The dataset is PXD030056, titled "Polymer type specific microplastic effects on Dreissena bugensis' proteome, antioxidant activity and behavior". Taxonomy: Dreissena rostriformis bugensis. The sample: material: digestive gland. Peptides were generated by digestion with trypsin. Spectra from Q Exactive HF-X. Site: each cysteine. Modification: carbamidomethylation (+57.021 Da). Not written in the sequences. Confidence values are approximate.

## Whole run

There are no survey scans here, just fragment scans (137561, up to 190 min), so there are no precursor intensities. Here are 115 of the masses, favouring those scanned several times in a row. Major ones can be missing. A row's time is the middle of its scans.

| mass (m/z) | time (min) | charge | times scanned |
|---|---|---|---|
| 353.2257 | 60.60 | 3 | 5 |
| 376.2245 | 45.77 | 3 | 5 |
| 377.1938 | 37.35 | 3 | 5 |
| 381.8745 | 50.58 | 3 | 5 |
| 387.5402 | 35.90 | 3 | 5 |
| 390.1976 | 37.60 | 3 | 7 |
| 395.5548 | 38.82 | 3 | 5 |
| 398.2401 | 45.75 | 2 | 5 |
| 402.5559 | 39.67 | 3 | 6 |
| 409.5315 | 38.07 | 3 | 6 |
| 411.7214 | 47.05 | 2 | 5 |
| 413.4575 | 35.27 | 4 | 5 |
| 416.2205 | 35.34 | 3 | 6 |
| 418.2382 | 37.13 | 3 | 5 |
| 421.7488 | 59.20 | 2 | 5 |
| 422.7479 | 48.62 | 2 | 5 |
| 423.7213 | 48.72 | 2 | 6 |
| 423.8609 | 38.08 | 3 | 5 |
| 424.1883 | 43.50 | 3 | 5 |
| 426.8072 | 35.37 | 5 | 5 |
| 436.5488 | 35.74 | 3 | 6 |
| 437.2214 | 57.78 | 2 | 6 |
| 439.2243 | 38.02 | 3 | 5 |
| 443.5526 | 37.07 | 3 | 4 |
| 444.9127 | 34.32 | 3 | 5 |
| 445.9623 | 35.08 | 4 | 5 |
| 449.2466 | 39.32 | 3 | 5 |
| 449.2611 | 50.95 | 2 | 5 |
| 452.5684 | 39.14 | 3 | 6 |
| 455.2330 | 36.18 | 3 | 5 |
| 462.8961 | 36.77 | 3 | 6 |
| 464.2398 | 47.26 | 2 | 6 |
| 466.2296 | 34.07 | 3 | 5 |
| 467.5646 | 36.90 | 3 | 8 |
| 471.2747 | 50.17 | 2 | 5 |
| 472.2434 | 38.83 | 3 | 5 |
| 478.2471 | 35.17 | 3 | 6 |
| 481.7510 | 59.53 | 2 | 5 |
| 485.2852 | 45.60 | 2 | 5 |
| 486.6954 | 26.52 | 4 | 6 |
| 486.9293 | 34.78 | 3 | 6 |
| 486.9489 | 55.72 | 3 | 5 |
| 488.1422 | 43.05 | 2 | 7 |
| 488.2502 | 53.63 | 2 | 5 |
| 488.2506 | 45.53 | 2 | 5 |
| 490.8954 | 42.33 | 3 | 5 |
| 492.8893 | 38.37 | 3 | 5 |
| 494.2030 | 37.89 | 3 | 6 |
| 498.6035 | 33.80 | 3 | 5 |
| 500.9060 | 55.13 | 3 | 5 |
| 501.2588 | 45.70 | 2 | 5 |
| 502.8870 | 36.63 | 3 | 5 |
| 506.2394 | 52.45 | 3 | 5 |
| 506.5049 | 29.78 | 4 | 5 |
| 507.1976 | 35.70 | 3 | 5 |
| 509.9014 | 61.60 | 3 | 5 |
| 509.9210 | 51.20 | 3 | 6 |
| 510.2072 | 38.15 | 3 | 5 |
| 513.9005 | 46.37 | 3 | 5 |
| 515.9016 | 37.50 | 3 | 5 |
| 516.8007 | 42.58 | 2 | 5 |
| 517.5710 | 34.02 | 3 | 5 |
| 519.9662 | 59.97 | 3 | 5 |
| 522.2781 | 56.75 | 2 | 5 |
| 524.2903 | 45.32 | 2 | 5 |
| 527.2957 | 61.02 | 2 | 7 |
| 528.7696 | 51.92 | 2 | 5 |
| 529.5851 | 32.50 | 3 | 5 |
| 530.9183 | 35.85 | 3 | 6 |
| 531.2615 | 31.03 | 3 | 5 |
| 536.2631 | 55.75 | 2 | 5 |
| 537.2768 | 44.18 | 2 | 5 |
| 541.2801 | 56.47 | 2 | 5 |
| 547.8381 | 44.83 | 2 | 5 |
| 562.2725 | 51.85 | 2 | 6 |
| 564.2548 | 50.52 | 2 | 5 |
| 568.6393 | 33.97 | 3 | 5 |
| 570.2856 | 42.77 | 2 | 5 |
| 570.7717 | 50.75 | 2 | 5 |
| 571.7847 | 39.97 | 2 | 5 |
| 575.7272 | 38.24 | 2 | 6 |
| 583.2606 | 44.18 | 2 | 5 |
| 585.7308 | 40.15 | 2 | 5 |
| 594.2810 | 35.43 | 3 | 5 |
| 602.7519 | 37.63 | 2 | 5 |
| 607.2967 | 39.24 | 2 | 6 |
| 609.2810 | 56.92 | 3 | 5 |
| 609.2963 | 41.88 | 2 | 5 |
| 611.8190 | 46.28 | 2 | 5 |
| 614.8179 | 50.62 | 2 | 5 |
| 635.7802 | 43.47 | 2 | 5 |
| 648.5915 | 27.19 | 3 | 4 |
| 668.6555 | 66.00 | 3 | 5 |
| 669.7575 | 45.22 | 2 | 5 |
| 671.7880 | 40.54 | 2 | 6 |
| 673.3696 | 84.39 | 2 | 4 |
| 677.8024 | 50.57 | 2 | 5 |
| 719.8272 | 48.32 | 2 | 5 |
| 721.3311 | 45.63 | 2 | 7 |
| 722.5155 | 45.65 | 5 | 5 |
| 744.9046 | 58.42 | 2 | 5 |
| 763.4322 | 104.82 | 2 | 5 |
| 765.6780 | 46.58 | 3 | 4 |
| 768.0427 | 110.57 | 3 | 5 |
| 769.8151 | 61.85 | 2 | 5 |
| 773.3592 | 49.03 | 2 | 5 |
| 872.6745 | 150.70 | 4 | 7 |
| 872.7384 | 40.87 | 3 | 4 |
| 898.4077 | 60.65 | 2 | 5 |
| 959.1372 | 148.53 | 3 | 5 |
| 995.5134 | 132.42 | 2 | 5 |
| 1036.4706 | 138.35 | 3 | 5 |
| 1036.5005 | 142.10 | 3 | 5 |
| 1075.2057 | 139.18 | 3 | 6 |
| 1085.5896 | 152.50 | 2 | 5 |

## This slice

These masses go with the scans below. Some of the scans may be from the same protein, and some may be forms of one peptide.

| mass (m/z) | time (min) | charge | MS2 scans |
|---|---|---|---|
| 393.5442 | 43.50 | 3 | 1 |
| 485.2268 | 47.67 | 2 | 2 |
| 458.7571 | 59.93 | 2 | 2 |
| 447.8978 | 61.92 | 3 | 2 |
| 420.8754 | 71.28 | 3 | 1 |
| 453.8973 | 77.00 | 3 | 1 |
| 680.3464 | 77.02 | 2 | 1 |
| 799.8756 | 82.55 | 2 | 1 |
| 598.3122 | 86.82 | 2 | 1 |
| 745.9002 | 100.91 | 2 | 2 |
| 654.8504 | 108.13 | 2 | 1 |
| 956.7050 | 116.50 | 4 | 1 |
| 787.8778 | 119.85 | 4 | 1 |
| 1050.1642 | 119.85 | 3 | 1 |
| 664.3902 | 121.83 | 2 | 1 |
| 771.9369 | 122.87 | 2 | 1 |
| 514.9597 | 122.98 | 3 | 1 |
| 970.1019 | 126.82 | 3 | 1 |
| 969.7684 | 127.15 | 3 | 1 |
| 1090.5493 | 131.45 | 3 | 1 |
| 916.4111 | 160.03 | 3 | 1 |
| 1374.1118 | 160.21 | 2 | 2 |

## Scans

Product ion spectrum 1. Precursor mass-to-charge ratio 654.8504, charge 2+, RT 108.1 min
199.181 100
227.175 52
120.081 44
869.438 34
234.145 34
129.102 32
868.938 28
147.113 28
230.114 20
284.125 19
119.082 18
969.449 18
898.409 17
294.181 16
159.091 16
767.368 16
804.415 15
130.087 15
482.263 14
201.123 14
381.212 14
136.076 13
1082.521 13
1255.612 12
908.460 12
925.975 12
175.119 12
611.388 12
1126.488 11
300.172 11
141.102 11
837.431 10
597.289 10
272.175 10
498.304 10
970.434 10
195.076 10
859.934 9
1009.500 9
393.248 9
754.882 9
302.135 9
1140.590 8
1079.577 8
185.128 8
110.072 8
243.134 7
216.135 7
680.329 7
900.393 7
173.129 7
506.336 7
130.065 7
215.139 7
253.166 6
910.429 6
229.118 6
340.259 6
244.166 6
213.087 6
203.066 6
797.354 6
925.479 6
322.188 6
Matched peaks: 175.119 is y1, 322.188 is y2, 680.329 is y6, 767.368 is y7, 898.409 is y8, 969.449 is y9, 1082.521 is y10, 227.175 is b2, 340.259 is b3, 199.181 is a2, 230.114 is int SAA, 120.081 is imm. F
Call: LLLAMSSAAEFR
Chance of being right: 0.99
Source protein: Pur-alpha (DPMN_006504, A0A9D4MUA2, Dreissena polymorpha)

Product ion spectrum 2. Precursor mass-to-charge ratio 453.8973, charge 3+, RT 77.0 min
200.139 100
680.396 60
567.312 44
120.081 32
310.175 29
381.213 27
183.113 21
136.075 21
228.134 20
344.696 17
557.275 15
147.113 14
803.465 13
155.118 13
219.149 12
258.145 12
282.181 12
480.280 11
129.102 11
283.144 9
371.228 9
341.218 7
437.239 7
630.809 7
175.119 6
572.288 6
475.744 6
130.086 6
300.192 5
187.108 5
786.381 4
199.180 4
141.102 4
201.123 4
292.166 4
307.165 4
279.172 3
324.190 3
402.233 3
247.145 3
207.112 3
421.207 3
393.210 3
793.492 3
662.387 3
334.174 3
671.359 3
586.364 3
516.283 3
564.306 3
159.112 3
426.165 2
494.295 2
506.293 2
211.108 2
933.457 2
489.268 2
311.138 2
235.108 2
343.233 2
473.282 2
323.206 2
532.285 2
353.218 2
Matched peaks: 175.119 is y1, 344.696 is y6^2+, 475.744 is y8^2+, 630.809 is y10^2+, 247.145 is b2, 557.275 is b4, 572.288 is y5-17, 671.359 is y6-17, 786.381 is y7-17, 933.457 is y8-17, 219.149 is a2, 426.165 is int YFD, 120.081 is imm. F, 136.075 is imm. Y
Call: VFYFDVGSNRR
Chance of being right: 0.99
Source protein: Pur-alpha (DPMN_006504, A0A9D4MUA2, Dreissena polymorpha)

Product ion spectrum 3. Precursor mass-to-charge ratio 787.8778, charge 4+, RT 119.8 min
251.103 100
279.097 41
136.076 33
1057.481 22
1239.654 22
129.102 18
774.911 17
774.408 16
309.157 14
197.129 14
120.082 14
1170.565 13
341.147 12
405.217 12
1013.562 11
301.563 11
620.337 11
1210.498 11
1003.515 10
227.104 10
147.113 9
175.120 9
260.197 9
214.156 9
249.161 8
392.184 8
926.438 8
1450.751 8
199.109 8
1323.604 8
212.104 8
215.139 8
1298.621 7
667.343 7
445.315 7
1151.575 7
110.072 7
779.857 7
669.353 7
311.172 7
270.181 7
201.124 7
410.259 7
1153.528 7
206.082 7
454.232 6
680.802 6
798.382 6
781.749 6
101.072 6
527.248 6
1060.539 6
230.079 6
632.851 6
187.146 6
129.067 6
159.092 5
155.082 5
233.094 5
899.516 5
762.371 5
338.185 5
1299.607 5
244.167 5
Matched peaks: 147.113 is y1, 260.197 is y2, 445.315 is y4, 899.516 is y8, 1013.562 is y9, 1239.654 is y11, 620.337 is y11^2+, 1450.751 is y13, 774.408 is y14^2+, 279.097 is b2, 392.184 is b3, 129.102 is y1-18, 251.103 is a2, 155.082 is int GP, 187.146 is int LT-28, 197.129 is int LT-18, 199.109 is int PE-28, 201.124 is int SL, 212.104 is int PN, 215.139 is int LT, 227.104 is int PE, 309.157 is int PPN, 341.147 is int NPE, 454.232 is int PENL, 527.248 is int PEDGK, 110.072 is imm. H, 120.082 is imm. F, 136.076 is imm. Y, 774.911 is y14^2+ iso1
Call: DYLTDFSDHYSSLGPPNPENLPEDGKLK
Chance of being right: 0.90
Source protein: Pur-alpha (DPMN_006504, A0A9D4MUA2, Dreissena polymorpha)

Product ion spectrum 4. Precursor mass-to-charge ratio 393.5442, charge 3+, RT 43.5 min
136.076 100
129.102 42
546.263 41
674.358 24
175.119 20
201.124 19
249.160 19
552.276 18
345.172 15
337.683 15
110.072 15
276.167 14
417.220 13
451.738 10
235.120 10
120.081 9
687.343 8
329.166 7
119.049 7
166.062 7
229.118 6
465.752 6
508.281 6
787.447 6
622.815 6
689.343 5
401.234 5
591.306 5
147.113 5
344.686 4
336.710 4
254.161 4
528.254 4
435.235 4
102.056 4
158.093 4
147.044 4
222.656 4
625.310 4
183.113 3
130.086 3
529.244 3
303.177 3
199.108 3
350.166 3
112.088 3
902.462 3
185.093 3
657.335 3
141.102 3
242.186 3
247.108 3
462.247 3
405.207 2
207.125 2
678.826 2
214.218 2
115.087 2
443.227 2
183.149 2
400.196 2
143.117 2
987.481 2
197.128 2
Matched peaks: 175.119 is y1, 303.177 is y2, 417.220 is y3, 546.263 is y4, 674.358 is y5, 337.683 is y5^2+, 787.447 is y6, 902.462 is y7, 451.738 is y7^2+, 508.281 is y8^2+, 158.093 is y1-17, 400.196 is y3-17, 528.254 is y4-18, 657.335 is y5-17, 329.166 is y5-17^2+, 443.227 is y7-17^2+, 987.481 is b8-17, 249.160 is a2, 201.124 is int LD-28, 229.118 is int LD, 242.186 is int LK, 102.056 is imm. E, 112.088 is imm. R-17, 136.076 is imm. Y
Call: YLDLKENQR
Chance of being right: 0.99
Source protein: Pur-alpha (DPMN_006504, A0A9D4MUA2, Dreissena polymorpha)

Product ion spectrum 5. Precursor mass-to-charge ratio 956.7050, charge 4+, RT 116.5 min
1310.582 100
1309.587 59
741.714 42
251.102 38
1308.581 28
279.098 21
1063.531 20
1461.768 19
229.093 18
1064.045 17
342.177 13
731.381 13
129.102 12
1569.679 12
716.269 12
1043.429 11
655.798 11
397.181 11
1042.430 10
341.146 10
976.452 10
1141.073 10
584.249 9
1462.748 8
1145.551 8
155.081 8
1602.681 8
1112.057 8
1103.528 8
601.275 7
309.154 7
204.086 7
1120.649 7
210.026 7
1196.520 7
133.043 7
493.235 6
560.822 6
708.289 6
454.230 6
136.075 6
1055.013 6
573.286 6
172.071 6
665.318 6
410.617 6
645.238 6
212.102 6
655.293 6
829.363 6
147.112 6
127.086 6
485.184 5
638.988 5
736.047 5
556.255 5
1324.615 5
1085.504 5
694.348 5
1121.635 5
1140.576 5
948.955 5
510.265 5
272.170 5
Against scan 3, the neutral mass is about 675.31 Da heavier. Shared peaks include that scan's b2 and y1. Moved by the same mass, divided by the ion's charge: scan 3's y4 to 1120.649 (y10 here), y14^2+ to 1112.057 (y20^2+ here).
Matched peaks: 147.112 is y1, 694.348 is y6, 1120.649 is y10, 560.822 is y10^2+, 1461.768 is y13, 731.381 is y13^2+, 638.988 is y17^3+, 1063.531 is y19^2+, 1112.057 is y20^2+, 741.714 is y20^3+, 1140.576 is y21^2+, 279.098 is b2, 493.235 is b4, 129.102 is y1-18, 1055.013 is y19-17^2+, 251.102 is a2, 309.154 is int PPN, 341.146 is int NPE, 454.230 is int PENL, 136.075 is imm. Y, 1141.073 is y21^2+ iso1
Call: DYLTDFSDHYSSLGPPNPENLPEDGKLKSEVMTK
Chance of being right: 0.90
Source protein: Pur-alpha (DPMN_006504, A0A9D4MUA2, Dreissena polymorpha)

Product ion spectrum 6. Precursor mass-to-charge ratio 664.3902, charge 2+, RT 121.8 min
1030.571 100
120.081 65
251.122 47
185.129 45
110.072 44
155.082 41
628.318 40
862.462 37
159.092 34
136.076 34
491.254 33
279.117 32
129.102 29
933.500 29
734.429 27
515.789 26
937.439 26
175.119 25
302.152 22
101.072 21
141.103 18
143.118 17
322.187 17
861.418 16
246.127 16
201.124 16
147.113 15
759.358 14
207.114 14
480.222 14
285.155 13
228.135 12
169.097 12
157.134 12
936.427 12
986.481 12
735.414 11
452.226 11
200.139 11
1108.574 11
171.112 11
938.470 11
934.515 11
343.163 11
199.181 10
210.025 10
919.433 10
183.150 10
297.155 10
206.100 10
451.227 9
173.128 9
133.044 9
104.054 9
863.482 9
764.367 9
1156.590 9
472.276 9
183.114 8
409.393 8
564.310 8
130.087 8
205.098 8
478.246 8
Matched peaks: 175.119 is y1, 322.187 is y2, 451.227 is y3, 564.310 is y4, 734.429 is y6, 862.462 is y7, 933.500 is y8, 1030.571 is y9, 515.789 is y9^2+, 185.129 is b2, 157.134 is a2, 297.155 is int PAQ, 101.072 is imm. Q, 120.081 is imm. F
Call: IAIPAQGLIEFR
Chance of being right: 0.99
Source protein: Pur-alpha (DPMN_006504, A0A9D4MUA2, Dreissena polymorpha)

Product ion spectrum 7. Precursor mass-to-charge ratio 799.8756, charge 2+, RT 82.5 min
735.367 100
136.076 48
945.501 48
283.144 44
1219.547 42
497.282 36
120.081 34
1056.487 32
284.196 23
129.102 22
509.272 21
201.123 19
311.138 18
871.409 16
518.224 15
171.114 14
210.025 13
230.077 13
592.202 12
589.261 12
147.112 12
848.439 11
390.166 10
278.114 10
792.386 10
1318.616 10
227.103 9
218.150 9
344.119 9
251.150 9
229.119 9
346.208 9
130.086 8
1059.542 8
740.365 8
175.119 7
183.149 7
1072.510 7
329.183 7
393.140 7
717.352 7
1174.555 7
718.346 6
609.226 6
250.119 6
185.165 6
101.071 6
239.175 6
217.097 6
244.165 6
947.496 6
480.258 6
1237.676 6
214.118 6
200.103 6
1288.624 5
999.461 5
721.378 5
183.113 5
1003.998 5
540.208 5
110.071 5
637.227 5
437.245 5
Matched peaks: 147.112 is y1, 218.150 is y2, 346.208 is y3, 509.272 is y4, 735.367 is y6, 945.501 is y8, 1059.542 is y9, 1288.624 is y11, 311.138 is b2, 540.208 is b4, 129.102 is y1-18, 130.086 is y1-17, 201.123 is y2-17, 329.183 is y3-17, 717.352 is y6-18, 718.346 is y6-17, 637.227 is b5-17, 283.144 is a2, 200.103 is int QA, 227.103 is int PE, 230.077 is int ND, 250.119 is int YN-28, 278.114 is int YN, 344.119 is int NDN, 390.166 is int PEY, 393.140 is int YND, 518.224 is int PEYQ, 589.261 is int PEYQA, 101.071 is imm. Q, 120.081 is imm. F, 136.076 is imm. Y
Call: FYNDNPLPEYQAK
Chance of being right: 0.99
Source protein: Protein NATD1 (DPMN_037917, A0A9D4RMQ8, Dreissena polymorpha)

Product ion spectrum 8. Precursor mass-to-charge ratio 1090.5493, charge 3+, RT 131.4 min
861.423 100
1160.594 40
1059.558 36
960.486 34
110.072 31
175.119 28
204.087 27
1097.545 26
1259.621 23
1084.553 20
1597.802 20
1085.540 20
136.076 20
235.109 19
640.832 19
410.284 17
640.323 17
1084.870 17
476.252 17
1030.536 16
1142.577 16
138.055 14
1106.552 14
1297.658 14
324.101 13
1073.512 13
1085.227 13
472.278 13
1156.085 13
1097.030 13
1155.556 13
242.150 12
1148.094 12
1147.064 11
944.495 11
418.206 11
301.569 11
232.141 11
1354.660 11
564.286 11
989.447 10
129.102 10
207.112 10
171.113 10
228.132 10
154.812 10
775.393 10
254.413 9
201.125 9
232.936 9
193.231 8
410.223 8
Matched peaks: 175.119 is y1, 564.286 is y4, 861.423 is y7, 960.486 is y8, 1059.558 is y9, 1160.594 is y10, 1297.658 is y11, 235.109 is b2, 476.252 is b4, 1142.577 is b9, 1354.660 is b11, 1155.556 is b19^2+, 640.323 is y11-18^2+, 640.832 is y11-17^2+, 1097.030 is b18-18^2+, 1097.545 is b18-17^2+, 1147.064 is b19-17^2+, 207.112 is a2, 1084.553 is precursor-18^3+, 1084.870 is precursor-17^3+, 242.150 is int LQ, 110.072 is imm. H, 136.076 is imm. Y
Call: AYLQYS(+27.99)FIKPDYVDLQHTVVPAEFQNR
Chance of being right: 0.30
Source protein: Protein NATD1 (DPMN_037917, A0A9D4RMQ8, Dreissena polymorpha), if the peptide is right

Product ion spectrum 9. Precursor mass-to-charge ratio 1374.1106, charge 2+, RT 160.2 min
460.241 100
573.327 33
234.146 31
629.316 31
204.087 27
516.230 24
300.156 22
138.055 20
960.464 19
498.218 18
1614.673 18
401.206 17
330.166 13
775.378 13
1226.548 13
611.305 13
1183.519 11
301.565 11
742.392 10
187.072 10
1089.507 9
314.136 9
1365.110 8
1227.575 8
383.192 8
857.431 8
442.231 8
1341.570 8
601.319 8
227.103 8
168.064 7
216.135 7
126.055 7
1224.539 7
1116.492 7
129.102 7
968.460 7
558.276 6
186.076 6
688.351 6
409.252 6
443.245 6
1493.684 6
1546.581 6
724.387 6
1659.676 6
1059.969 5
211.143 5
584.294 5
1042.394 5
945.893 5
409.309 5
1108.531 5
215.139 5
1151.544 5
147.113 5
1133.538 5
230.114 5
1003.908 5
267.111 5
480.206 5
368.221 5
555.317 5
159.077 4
Matched peaks: 147.113 is y1, 234.146 is y2, 460.241 is y4, 573.327 is y5, 688.351 is y6, 775.378 is y7, 960.464 is y9, 1089.507 is y10, 1226.548 is y11, 1341.570 is y12, 1614.673 is y15, 945.893 is y17^2+, 1059.969 is y19^2+, 1116.492 is y20^2+, 1224.539 is y22^2+, 187.072 is b2, 300.156 is b3, 401.206 is b4, 516.230 is b5, 629.316 is b6, 742.392 is b7, 857.431 is b8, 1133.538 is b10, 129.102 is y1-18, 216.135 is y2-18, 442.231 is y4-18, 555.317 is y5-18, 383.192 is b4-18, 498.218 is b5-18, 611.305 is b6-18, 724.387 is b7-18, 968.460 is b9-18, 159.077 is a2, 601.319 is a6, 1365.110 is precursor-18^2+, 211.143 is int LP, 215.139 is int LT, 227.103 is int PE, 267.111 is int HE, 314.136 is int PES, 330.166 is int LTD
Call: DALTDLLDEFGTDDHEGQSDLPESK
Chance of being right: 0.99
Source protein: Pur-alpha (DPMN_006504, A0A9D4MUA2, Dreissena polymorpha)

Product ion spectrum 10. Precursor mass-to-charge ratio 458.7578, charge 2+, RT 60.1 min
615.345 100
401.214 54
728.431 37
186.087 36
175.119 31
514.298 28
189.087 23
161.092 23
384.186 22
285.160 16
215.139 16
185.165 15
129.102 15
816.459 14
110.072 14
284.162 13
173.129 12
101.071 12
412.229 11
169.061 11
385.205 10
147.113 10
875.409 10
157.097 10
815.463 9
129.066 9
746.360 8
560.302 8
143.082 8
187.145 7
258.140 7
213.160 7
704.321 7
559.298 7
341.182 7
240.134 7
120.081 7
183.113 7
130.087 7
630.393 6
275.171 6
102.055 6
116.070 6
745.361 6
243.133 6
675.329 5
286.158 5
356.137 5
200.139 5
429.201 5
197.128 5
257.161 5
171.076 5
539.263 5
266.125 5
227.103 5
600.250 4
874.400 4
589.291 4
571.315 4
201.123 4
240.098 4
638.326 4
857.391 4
Matched peaks: 175.119 is y1, 401.214 is y3, 514.298 is y4, 615.345 is y5, 728.431 is y6, 815.463 is y7, 189.087 is b2, 384.186 is y3-17, 171.076 is b2-18, 284.162 is b3-18, 385.205 is b4-18, 161.092 is a2, 173.129 is int SI-28, 183.113 is int SI-18, 187.145 is int IT-28, 197.128 is int IT-18, 201.123 is int SI, 215.139 is int IT, 227.103 is int PE, 102.055 is imm. E
Call: TSITIPER
Chance of being right: 0.98
Source protein: Pur-alpha (DPMN_006504, A0A9D4MUA2, Dreissena polymorpha)
Further peaks fit a co-eluting peptide: VGQVLEADFHQK/3 at m/z 457.57, with 147.113 is y1, 157.097 is b2, 275.171 is y2, 412.229 is y3, 559.298 is y4, 745.361 is y6, 874.400 is y7

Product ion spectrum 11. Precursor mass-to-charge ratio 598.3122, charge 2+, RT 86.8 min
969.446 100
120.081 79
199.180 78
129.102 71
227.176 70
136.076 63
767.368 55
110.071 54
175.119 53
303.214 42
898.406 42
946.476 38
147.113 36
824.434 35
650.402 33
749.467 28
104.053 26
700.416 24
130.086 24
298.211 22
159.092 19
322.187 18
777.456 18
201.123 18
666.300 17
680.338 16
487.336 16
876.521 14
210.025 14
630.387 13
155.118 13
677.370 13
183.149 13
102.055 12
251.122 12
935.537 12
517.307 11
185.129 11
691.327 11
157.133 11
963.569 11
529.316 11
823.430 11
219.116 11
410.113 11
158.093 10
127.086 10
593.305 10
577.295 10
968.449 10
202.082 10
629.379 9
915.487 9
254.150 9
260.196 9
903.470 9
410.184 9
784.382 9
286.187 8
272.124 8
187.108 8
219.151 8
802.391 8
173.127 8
Against scan 1, this peptide measures about 113.08 Da lighter. Shared peaks include that scan's b2, y1, y2, y6, y7, y8 and y9.
Matched peaks: 175.119 is y1, 322.187 is y2, 593.305 is y5, 680.338 is y6, 767.368 is y7, 898.406 is y8, 969.446 is y9, 227.176 is b2, 298.211 is b3, 158.093 is y1-17, 199.180 is a2, 272.124 is int AAE, 102.055 is imm. E, 104.053 is imm. M, 120.081 is imm. F
Call: LLAMSSAAEFR
Chance of being right: 0.99
Source protein: Pur-alpha (DPMN_006504, A0A9D4MUA2, Dreissena polymorpha)

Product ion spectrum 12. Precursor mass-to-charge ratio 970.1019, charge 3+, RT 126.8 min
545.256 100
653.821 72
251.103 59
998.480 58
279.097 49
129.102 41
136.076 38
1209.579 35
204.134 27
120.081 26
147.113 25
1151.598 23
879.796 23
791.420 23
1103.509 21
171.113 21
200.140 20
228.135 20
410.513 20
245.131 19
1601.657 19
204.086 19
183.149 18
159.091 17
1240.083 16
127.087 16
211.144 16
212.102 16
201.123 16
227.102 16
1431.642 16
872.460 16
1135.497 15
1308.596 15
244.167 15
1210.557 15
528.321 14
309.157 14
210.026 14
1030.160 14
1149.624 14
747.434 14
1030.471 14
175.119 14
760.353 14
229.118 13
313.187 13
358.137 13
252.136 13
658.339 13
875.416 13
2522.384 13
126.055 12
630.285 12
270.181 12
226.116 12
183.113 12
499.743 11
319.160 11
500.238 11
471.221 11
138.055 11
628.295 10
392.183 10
Matched peaks: 147.113 is y1, 204.134 is y2, 319.160 is y3, 545.256 is y5, 658.339 is y6, 998.480 is y9, 499.743 is y9^2+, 1209.579 is y11, 653.821 is y12^2+, 279.097 is b2, 392.183 is b3, 1601.657 is b14, 129.102 is y1-18, 251.103 is a2, 171.113 is int LG, 183.113 is int SL-18, 183.149 is int LP-28, 200.140 is int NL-28, 201.123 is int SL, 211.144 is int LP, 212.102 is int PN, 227.102 is int PE, 228.135 is int NL, 252.136 is int GPP, 309.157 is int PPN, 120.081 is imm. F, 136.076 is imm. Y
Call: DYLTDFSDHYSSLGPPNPENLPEDGK as its M+1 isotope
Chance of being right: 0.90
Source protein: Pur-alpha (DPMN_006504, A0A9D4MUA2, Dreissena polymorpha)

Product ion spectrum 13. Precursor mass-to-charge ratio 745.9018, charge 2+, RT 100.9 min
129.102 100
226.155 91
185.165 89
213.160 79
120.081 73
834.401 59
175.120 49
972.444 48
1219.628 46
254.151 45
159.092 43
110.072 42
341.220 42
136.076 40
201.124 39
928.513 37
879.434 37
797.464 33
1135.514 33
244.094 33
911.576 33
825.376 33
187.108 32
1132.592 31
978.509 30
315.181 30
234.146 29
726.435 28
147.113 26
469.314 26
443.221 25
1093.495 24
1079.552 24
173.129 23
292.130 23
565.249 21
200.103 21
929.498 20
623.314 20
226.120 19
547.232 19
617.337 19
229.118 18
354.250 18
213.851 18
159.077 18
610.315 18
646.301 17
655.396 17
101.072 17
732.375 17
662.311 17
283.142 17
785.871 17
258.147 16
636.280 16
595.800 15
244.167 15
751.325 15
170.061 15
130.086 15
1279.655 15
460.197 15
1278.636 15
Matched peaks: 147.113 is y1, 234.146 is y2, 617.337 is y5, 732.375 is y6, 879.434 is y7, 978.509 is y8, 1079.552 is y9, 1278.636 is y11, 213.160 is b2, 129.102 is y1-18, 130.086 is y1-17, 595.800 is y10-17^2+, 185.165 is a2, 547.232 is int FDHF, 101.072 is imm. Q, 110.072 is imm. H, 120.081 is imm. F
Call: VLAQTVFDHFVSK
Chance of being right: 0.98
Source protein: Protein NATD1 (DPMN_037917, A0A9D4RMQ8, Dreissena polymorpha)

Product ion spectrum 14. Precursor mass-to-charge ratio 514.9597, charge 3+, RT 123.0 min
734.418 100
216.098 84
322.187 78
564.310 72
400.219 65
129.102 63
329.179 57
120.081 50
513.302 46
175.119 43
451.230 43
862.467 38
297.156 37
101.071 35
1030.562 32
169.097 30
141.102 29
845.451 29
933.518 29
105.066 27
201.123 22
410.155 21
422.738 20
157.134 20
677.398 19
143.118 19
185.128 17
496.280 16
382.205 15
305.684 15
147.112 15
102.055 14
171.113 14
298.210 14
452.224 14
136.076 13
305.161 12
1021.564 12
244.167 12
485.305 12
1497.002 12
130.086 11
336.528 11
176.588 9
Against scan 6, this peptide measures about 215.09 Da heavier. The peaks in common include scan 6's y1, y2, y3, y4, y6, y7, y8 and y9. Moved by the same mass: that scan's b2 to 400.219 (b4 here).
Matched peaks: 175.119 is y1, 322.187 is y2, 451.230 is y3, 564.310 is y4, 677.398 is y5, 734.418 is y6, 862.467 is y7, 933.518 is y8, 1030.562 is y9, 216.098 is b2, 329.179 is b3, 400.219 is b4, 513.302 is b5, 305.161 is y2-17, 845.451 is y7-17, 422.738 is y7-18^2+, 382.205 is b4-18, 496.280 is b5-17, 485.305 is a5, 141.102 is int PA-28, 143.118 is int GL-28, 157.134 is int IA-28, 169.097 is int PA, 171.113 is int GL, 185.128 is int IA, 297.156 is int PAQ, 298.210 is int IAI, 101.071 is imm. Q, 102.055 is imm. E, 120.081 is imm. F
Call: SQIAIPAQGLIEFR
Chance of being right: 0.99
Source protein: Pur-alpha (DPMN_006504, A0A9D4MUA2, Dreissena polymorpha)

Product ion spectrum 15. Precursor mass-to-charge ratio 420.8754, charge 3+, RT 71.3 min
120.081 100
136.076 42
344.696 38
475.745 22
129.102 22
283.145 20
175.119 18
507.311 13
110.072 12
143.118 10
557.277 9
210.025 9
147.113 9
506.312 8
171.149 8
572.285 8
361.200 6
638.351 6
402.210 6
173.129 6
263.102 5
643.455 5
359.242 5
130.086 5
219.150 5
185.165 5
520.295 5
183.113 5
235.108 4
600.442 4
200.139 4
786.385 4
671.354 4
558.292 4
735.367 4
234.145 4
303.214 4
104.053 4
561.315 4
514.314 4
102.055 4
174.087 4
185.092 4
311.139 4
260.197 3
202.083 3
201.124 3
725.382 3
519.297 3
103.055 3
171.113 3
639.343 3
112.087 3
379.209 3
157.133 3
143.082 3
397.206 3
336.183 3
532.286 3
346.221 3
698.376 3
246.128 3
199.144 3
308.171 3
Relative to scan 2, the neutral mass is about 99.07 Da lighter. Recurring here: that scan's y1, y6^2+ and y8^2+.
Matched peaks: 175.119 is y1, 344.696 is y6^2+, 402.210 is y7^2+, 475.745 is y8^2+, 557.277 is y9^2+, 311.139 is b2, 671.354 is y6-17, 336.183 is y6-17^2+, 786.385 is y7-17, 283.145 is a2, 174.087 is int SN-28, 202.083 is int SN, 235.108 is int FD-28, 263.102 is int FD, 112.087 is imm. R-17, 120.081 is imm. F, 136.076 is imm. Y
Call: FYFDVGSNRR
Chance of being right: 0.99
Source protein: Pur-alpha (DPMN_006504, A0A9D4MUA2, Dreissena polymorpha)

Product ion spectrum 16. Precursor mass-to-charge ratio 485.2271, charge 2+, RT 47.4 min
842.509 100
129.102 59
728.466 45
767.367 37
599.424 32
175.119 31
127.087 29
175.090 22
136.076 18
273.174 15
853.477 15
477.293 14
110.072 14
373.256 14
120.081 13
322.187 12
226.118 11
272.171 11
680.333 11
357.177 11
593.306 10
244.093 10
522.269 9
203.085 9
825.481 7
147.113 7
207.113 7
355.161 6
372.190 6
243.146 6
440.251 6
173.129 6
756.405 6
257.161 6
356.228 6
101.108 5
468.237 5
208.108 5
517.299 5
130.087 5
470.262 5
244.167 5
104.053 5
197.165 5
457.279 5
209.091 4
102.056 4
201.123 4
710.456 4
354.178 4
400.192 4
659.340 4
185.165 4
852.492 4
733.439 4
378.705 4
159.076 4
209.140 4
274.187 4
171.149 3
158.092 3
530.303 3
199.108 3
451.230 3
Relative to scan 11, the neutral mass is about 226.17 Da lighter. The peaks in common include that scan's y1, y2, y5, y6 and y7.
Matched peaks: 175.119 is y1, 322.187 is y2, 451.230 is y3, 522.269 is y4, 593.306 is y5, 680.333 is y6, 767.367 is y7, 203.085 is b2, 158.092 is y1-17, 175.090 is a2, 102.056 is imm. E, 104.053 is imm. M, 120.081 is imm. F
Call: AMSSAAEFR
Chance of being right: 0.99
Source protein: Pur-alpha (DPMN_006504, A0A9D4MUA2, Dreissena polymorpha)

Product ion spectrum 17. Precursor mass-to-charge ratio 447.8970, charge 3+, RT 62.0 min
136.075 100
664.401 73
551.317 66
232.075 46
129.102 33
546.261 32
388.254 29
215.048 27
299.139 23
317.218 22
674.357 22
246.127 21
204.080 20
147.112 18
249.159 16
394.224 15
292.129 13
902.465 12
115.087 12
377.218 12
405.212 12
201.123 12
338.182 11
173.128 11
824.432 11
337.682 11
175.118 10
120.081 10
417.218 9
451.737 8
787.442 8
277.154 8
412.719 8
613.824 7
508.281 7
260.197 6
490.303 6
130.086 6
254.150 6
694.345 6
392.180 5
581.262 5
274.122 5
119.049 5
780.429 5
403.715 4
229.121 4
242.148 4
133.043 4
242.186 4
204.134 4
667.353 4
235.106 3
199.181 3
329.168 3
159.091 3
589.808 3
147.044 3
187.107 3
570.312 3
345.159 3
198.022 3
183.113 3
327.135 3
Compared with scan 4, the neutral mass is about 163.06 Da heavier. The peaks in common include that scan's y3, y4, y5, y5^2+, y6, y7, y7^2+ and y8^2+.
Matched peaks: 175.118 is y1, 417.218 is y3, 546.261 is y4, 674.357 is y5, 337.682 is y5^2+, 787.442 is y6, 394.224 is y6^2+, 902.465 is y7, 451.737 is y7^2+, 508.281 is y8^2+, 589.808 is y9^2+, 327.135 is b2, 329.168 is y5-17^2+, 299.139 is a2, 392.180 is int YLD, 136.075 is imm. Y
Call: YYLDLKENQR
Chance of being right: 0.99
Source protein: Pur-alpha (DPMN_006504, A0A9D4MUA2, Dreissena polymorpha)

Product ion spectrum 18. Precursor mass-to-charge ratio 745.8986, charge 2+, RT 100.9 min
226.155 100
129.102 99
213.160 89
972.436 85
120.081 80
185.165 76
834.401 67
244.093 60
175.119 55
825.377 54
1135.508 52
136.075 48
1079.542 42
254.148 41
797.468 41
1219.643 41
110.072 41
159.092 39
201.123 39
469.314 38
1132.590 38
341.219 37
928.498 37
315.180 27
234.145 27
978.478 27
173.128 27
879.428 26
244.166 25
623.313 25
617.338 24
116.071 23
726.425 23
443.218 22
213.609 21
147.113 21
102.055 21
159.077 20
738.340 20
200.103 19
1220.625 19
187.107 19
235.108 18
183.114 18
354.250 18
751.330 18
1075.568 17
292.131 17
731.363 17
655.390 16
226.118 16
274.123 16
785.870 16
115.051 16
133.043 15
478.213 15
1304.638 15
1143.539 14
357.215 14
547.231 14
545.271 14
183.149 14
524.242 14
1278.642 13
Same precursor as scan 13 and at about the same time. The peaks in common include scan 13's b2, y1, y2, y5, y7, y9 and y11.
Matched peaks: 147.113 is y1, 234.145 is y2, 617.338 is y5, 879.428 is y7, 1079.542 is y9, 1278.642 is y11, 213.160 is b2, 129.102 is y1-18, 185.165 is a2, 547.231 is int FDHF, 110.072 is imm. H, 120.081 is imm. F
Call: VLAQTVFDHFVSK
Chance of being right: 0.90
Source protein: Protein NATD1 (DPMN_037917, A0A9D4RMQ8, Dreissena polymorpha)

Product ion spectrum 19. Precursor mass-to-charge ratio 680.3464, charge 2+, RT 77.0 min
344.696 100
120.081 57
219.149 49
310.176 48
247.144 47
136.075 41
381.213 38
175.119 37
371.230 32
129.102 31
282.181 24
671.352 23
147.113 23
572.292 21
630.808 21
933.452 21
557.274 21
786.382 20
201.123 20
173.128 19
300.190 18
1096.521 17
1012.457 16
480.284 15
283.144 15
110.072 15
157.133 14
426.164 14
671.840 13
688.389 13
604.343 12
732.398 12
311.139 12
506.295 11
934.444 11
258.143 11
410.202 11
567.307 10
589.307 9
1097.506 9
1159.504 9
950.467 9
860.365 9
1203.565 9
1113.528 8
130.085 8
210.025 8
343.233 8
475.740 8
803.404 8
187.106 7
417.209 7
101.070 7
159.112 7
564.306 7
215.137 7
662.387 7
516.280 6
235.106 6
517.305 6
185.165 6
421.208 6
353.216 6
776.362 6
The same neutral mass as scan 2, at another charge and at about the same time. Recurring here: that scan's b2, b4, y1, y6^2+, y8^2+ and y10^2+.
Matched peaks: 175.119 is y1, 589.307 is y5, 688.389 is y6, 344.696 is y6^2+, 803.404 is y7, 950.467 is y8, 475.740 is y8^2+, 1113.528 is y9, 630.808 is y10^2+, 247.144 is b2, 410.202 is b3, 557.274 is b4, 572.292 is y5-17, 786.382 is y7-17, 933.452 is y8-17, 1096.521 is y9-17, 1012.457 is b9-17, 219.149 is a2, 671.352 is precursor-18^2+, 671.840 is precursor-17^2+, 283.144 is int FY-28, 311.139 is int FY, 426.164 is int YFD, 120.081 is imm. F, 136.075 is imm. Y
Call: VFYFDVGSNRR
Chance of being right: 0.99
Source protein: Pur-alpha (DPMN_006504, A0A9D4MUA2, Dreissena polymorpha)

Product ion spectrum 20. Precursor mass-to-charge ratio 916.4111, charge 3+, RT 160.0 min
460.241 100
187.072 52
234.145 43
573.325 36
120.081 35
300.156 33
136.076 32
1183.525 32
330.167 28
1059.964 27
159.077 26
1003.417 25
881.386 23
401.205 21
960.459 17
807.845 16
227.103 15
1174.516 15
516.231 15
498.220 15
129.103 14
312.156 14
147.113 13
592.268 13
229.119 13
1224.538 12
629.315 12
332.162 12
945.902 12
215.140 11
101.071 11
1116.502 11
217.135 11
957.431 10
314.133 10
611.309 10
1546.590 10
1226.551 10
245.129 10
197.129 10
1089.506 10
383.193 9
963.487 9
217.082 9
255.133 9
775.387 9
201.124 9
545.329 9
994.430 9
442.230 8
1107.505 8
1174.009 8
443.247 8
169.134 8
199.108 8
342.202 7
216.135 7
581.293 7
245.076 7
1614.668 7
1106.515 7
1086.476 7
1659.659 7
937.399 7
Same neutral mass as scan 9, at another charge and at about the same time. Shared peaks include that scan's y5, y7, y9, y10, y17^2+, y19^2+, y20^2+ and y22^2+.
Matched peaks: 147.113 is y1, 234.145 is y2, 460.241 is y4, 573.325 is y5, 775.387 is y7, 960.459 is y9, 1089.506 is y10, 807.845 is y15^2+, 881.386 is y16^2+, 945.902 is y17^2+, 1003.417 is y18^2+, 1059.964 is y19^2+, 1116.502 is y20^2+, 1174.009 is y21^2+, 1224.538 is y22^2+, 187.072 is b2, 300.156 is b3, 401.205 is b4, 516.231 is b5, 629.315 is b6, 129.103 is y1-18, 216.135 is y2-18, 442.230 is y4-18, 937.399 is y17-17^2+, 1107.505 is y20-18^2+, 383.193 is b4-18, 498.220 is b5-18, 611.309 is b6-18, 159.077 is a2, 197.129 is int LT-18, 199.108 is int PE-28, 201.124 is int DL-28, 215.140 is int LT, 217.082 is int TD, 227.103 is int PE, 229.119 is int DL, 245.076 is int DE, 312.156 is int LTD-18, 314.133 is int PES, 330.167 is int LTD, 342.202 is int DLL, 443.247 is int LTDL, 101.071 is imm. Q, 120.081 is imm. F, 1174.516 is y21^2+ iso1
Call: DALTDLLDEFGTDDHEGQSDLPESK
Chance of being right: 0.99
Source protein: Pur-alpha (DPMN_006504, A0A9D4MUA2, Dreissena polymorpha)

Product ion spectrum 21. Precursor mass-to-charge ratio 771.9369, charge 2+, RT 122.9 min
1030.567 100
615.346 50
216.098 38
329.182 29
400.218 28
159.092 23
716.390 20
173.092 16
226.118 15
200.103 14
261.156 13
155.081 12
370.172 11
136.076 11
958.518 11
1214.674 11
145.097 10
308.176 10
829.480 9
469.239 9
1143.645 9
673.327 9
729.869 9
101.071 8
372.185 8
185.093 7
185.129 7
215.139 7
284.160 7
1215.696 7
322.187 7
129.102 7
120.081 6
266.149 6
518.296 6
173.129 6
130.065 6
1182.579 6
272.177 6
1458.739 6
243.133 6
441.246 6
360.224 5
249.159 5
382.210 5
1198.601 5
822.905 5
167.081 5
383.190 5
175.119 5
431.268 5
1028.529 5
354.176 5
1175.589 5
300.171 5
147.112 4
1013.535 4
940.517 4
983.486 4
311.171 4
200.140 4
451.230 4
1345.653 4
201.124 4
Same neutral mass as scan 14, in a different charge state and at about the same time. Shared peaks include scan 14's b2, b3, b4, y1, y2, y3 and y9.
Matched peaks: 175.119 is y1, 322.187 is y2, 451.230 is y3, 1030.567 is y9, 1143.645 is y10, 216.098 is b2, 329.182 is b3, 400.218 is b4, 1013.535 is y9-17, 311.171 is b3-18, 382.210 is b4-18, 383.190 is b4-17, 354.176 is int PAQG, 101.071 is imm. Q, 120.081 is imm. F
Call: SQIAIPAQGLIEFR
Chance of being right: 0.99
Source protein: Pur-alpha (DPMN_006504, A0A9D4MUA2, Dreissena polymorpha)

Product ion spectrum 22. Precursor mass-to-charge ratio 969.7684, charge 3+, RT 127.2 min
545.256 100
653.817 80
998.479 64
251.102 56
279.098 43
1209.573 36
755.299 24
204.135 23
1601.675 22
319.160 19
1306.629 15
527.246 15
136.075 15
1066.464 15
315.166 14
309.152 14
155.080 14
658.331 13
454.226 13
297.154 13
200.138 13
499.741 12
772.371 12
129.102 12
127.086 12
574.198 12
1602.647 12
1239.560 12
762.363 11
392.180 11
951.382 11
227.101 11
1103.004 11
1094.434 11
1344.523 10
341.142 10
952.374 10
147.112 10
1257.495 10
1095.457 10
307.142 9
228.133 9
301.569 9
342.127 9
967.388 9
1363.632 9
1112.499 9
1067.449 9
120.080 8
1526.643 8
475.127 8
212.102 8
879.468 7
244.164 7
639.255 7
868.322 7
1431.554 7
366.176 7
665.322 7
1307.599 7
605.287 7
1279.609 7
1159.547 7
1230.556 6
Against scan 3, the neutral mass is about 241.20 Da lighter. The peaks in common include that scan's b2, b3 and y1. Shifted by that mass, divided by the ion's charge: scan 3's y8 to 658.331 (y6 here), y9 to 772.371 (y7 here), y11^2+ to 499.741 (y9^2+ here), y13 to 1209.573 (y11 here), y14^2+ to 653.817 (y12^2+ here).
Matched peaks: 147.112 is y1, 204.135 is y2, 319.160 is y3, 545.256 is y5, 658.331 is y6, 772.371 is y7, 998.479 is y9, 499.741 is y9^2+, 1209.573 is y11, 605.287 is y11^2+, 1306.629 is y12, 653.817 is y12^2+, 1363.632 is y13, 279.098 is b2, 392.180 is b3, 1094.434 is b9, 1257.495 is b10, 1344.523 is b11, 1431.554 is b12, 1601.675 is b14, 1230.556 is b22^2+, 129.102 is y1-18, 527.246 is y5-18, 1526.643 is b13-18, 251.102 is a2, 127.086 is int GP-28, 155.080 is int GP, 200.138 is int NL-28, 212.102 is int PN, 227.101 is int PE, 228.133 is int NL, 309.152 is int PPN, 341.142 is int NPE, 342.127 is int PED, 366.176 is int GPPN, 454.226 is int PENL, 665.322 is int PNPENL, 120.080 is imm. F, 136.075 is imm. Y
Call: DYLTDFSDHYSSLGPPNPENLPEDGK
Chance of being right: 0.99
Source protein: Pur-alpha (DPMN_006504, A0A9D4MUA2, Dreissena polymorpha)

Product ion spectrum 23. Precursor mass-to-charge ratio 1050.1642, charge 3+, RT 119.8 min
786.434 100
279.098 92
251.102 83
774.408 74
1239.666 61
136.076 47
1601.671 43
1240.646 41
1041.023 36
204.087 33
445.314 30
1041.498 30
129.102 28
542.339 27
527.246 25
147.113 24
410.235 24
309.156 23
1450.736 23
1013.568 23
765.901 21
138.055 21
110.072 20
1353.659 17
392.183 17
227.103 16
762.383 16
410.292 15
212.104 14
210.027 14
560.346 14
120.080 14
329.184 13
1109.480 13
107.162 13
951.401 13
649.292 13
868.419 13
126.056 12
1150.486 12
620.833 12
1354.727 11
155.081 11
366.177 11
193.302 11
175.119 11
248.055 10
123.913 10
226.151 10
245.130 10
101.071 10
The same neutral mass as scan 3, in a different charge state and at about the same time. The peaks in common include scan 3's b2, b3, y1, y4, y9, y11, y13 and y14^2+.
Matched peaks: 147.113 is y1, 445.314 is y4, 560.346 is y5, 786.434 is y7, 1013.568 is y9, 1239.666 is y11, 1450.736 is y13, 774.408 is y14^2+, 279.098 is b2, 392.183 is b3, 1601.671 is b14, 129.102 is y1-18, 542.339 is y5-18, 765.901 is y14-17^2+, 251.102 is a2, 155.081 is int GP, 212.104 is int PN, 227.103 is int PE, 309.156 is int PPN, 366.177 is int GPPN, 527.246 is int PEDGK, 649.292 is int PPNPEN, 110.072 is imm. H, 120.080 is imm. F, 136.076 is imm. Y
Call: DYLTDFSDHYSSLGPPNPENLPEDGKLK
Chance of being right: 0.90
Source protein: Pur-alpha (DPMN_006504, A0A9D4MUA2, Dreissena polymorpha)

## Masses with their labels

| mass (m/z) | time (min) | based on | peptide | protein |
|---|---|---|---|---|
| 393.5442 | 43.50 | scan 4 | YLDLKENQR | Pur-alpha (A0A9D4MUA2) |
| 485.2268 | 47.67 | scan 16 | AMSSAAEFR | Pur-alpha (A0A9D4MUA2) |
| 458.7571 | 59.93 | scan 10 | TSITIPER | Pur-alpha (A0A9D4MUA2) |
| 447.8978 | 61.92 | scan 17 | YYLDLKENQR | Pur-alpha (A0A9D4MUA2) |
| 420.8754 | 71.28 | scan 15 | FYFDVGSNRR | Pur-alpha (A0A9D4MUA2) |
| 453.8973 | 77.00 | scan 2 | VFYFDVGSNRR | Pur-alpha (A0A9D4MUA2) |
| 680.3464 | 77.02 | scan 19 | VFYFDVGSNRR | Pur-alpha (A0A9D4MUA2) |
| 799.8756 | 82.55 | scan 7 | FYNDNPLPEYQAK | Protein NATD1 (A0A9D4RMQ8) |
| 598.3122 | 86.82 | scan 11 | LLAMSSAAEFR | Pur-alpha (A0A9D4MUA2) |
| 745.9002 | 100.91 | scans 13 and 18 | VLAQTVFDHFVSK | Protein NATD1 (A0A9D4RMQ8) |
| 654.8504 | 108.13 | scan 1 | LLLAMSSAAEFR | Pur-alpha (A0A9D4MUA2) |
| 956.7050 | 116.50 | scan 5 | DYLTDFSDHYSSLGPPNPENLPEDGKLKSEVMTK | Pur-alpha (A0A9D4MUA2) |
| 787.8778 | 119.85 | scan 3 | DYLTDFSDHYSSLGPPNPENLPEDGKLK | Pur-alpha (A0A9D4MUA2) |
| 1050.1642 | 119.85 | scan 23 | DYLTDFSDHYSSLGPPNPENLPEDGKLK | Pur-alpha (A0A9D4MUA2) |
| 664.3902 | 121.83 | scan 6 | IAIPAQGLIEFR | Pur-alpha (A0A9D4MUA2) |
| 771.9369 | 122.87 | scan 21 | SQIAIPAQGLIEFR | Pur-alpha (A0A9D4MUA2) |
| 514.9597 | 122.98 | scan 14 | SQIAIPAQGLIEFR | Pur-alpha (A0A9D4MUA2) |
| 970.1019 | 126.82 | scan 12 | DYLTDFSDHYSSLGPPNPENLPEDGK as its M+1 isotope | Pur-alpha (A0A9D4MUA2) |
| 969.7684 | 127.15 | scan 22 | DYLTDFSDHYSSLGPPNPENLPEDGK | Pur-alpha (A0A9D4MUA2) |
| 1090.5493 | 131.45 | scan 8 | AYLQYS(+27.99)FIKPDYVDLQHTVVPAEFQNR (only a guess) | Protein NATD1 (A0A9D4RMQ8), if the peptide is right |
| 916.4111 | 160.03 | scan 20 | DALTDLLDEFGTDDHEGQSDLPESK | Pur-alpha (A0A9D4MUA2) |
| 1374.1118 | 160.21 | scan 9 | DALTDLLDEFGTDDHEGQSDLPESK | Pur-alpha (A0A9D4MUA2) |

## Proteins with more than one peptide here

- Scans 1, 2, 3, 4, 5, 6, 9, 10, 11, 12, 14, 15, 16, 17, 19, 20, 21, 22 and 23: 14 peptides of Pur-alpha (DPMN_006504, A0A9D4MUA2, Dreissena polymorpha). These scans cover residues 72-117, 122-131, 148-186, 194-204 and 219-226 of its 247 residues.
- Scans 7, 13 and 18: 2 peptides of Protein NATD1 (DPMN_037917, A0A9D4RMQ8, Dreissena polymorpha). These scans cover residues 94-106 and 120-132 of its 135 residues. Scan 8 may belong here too.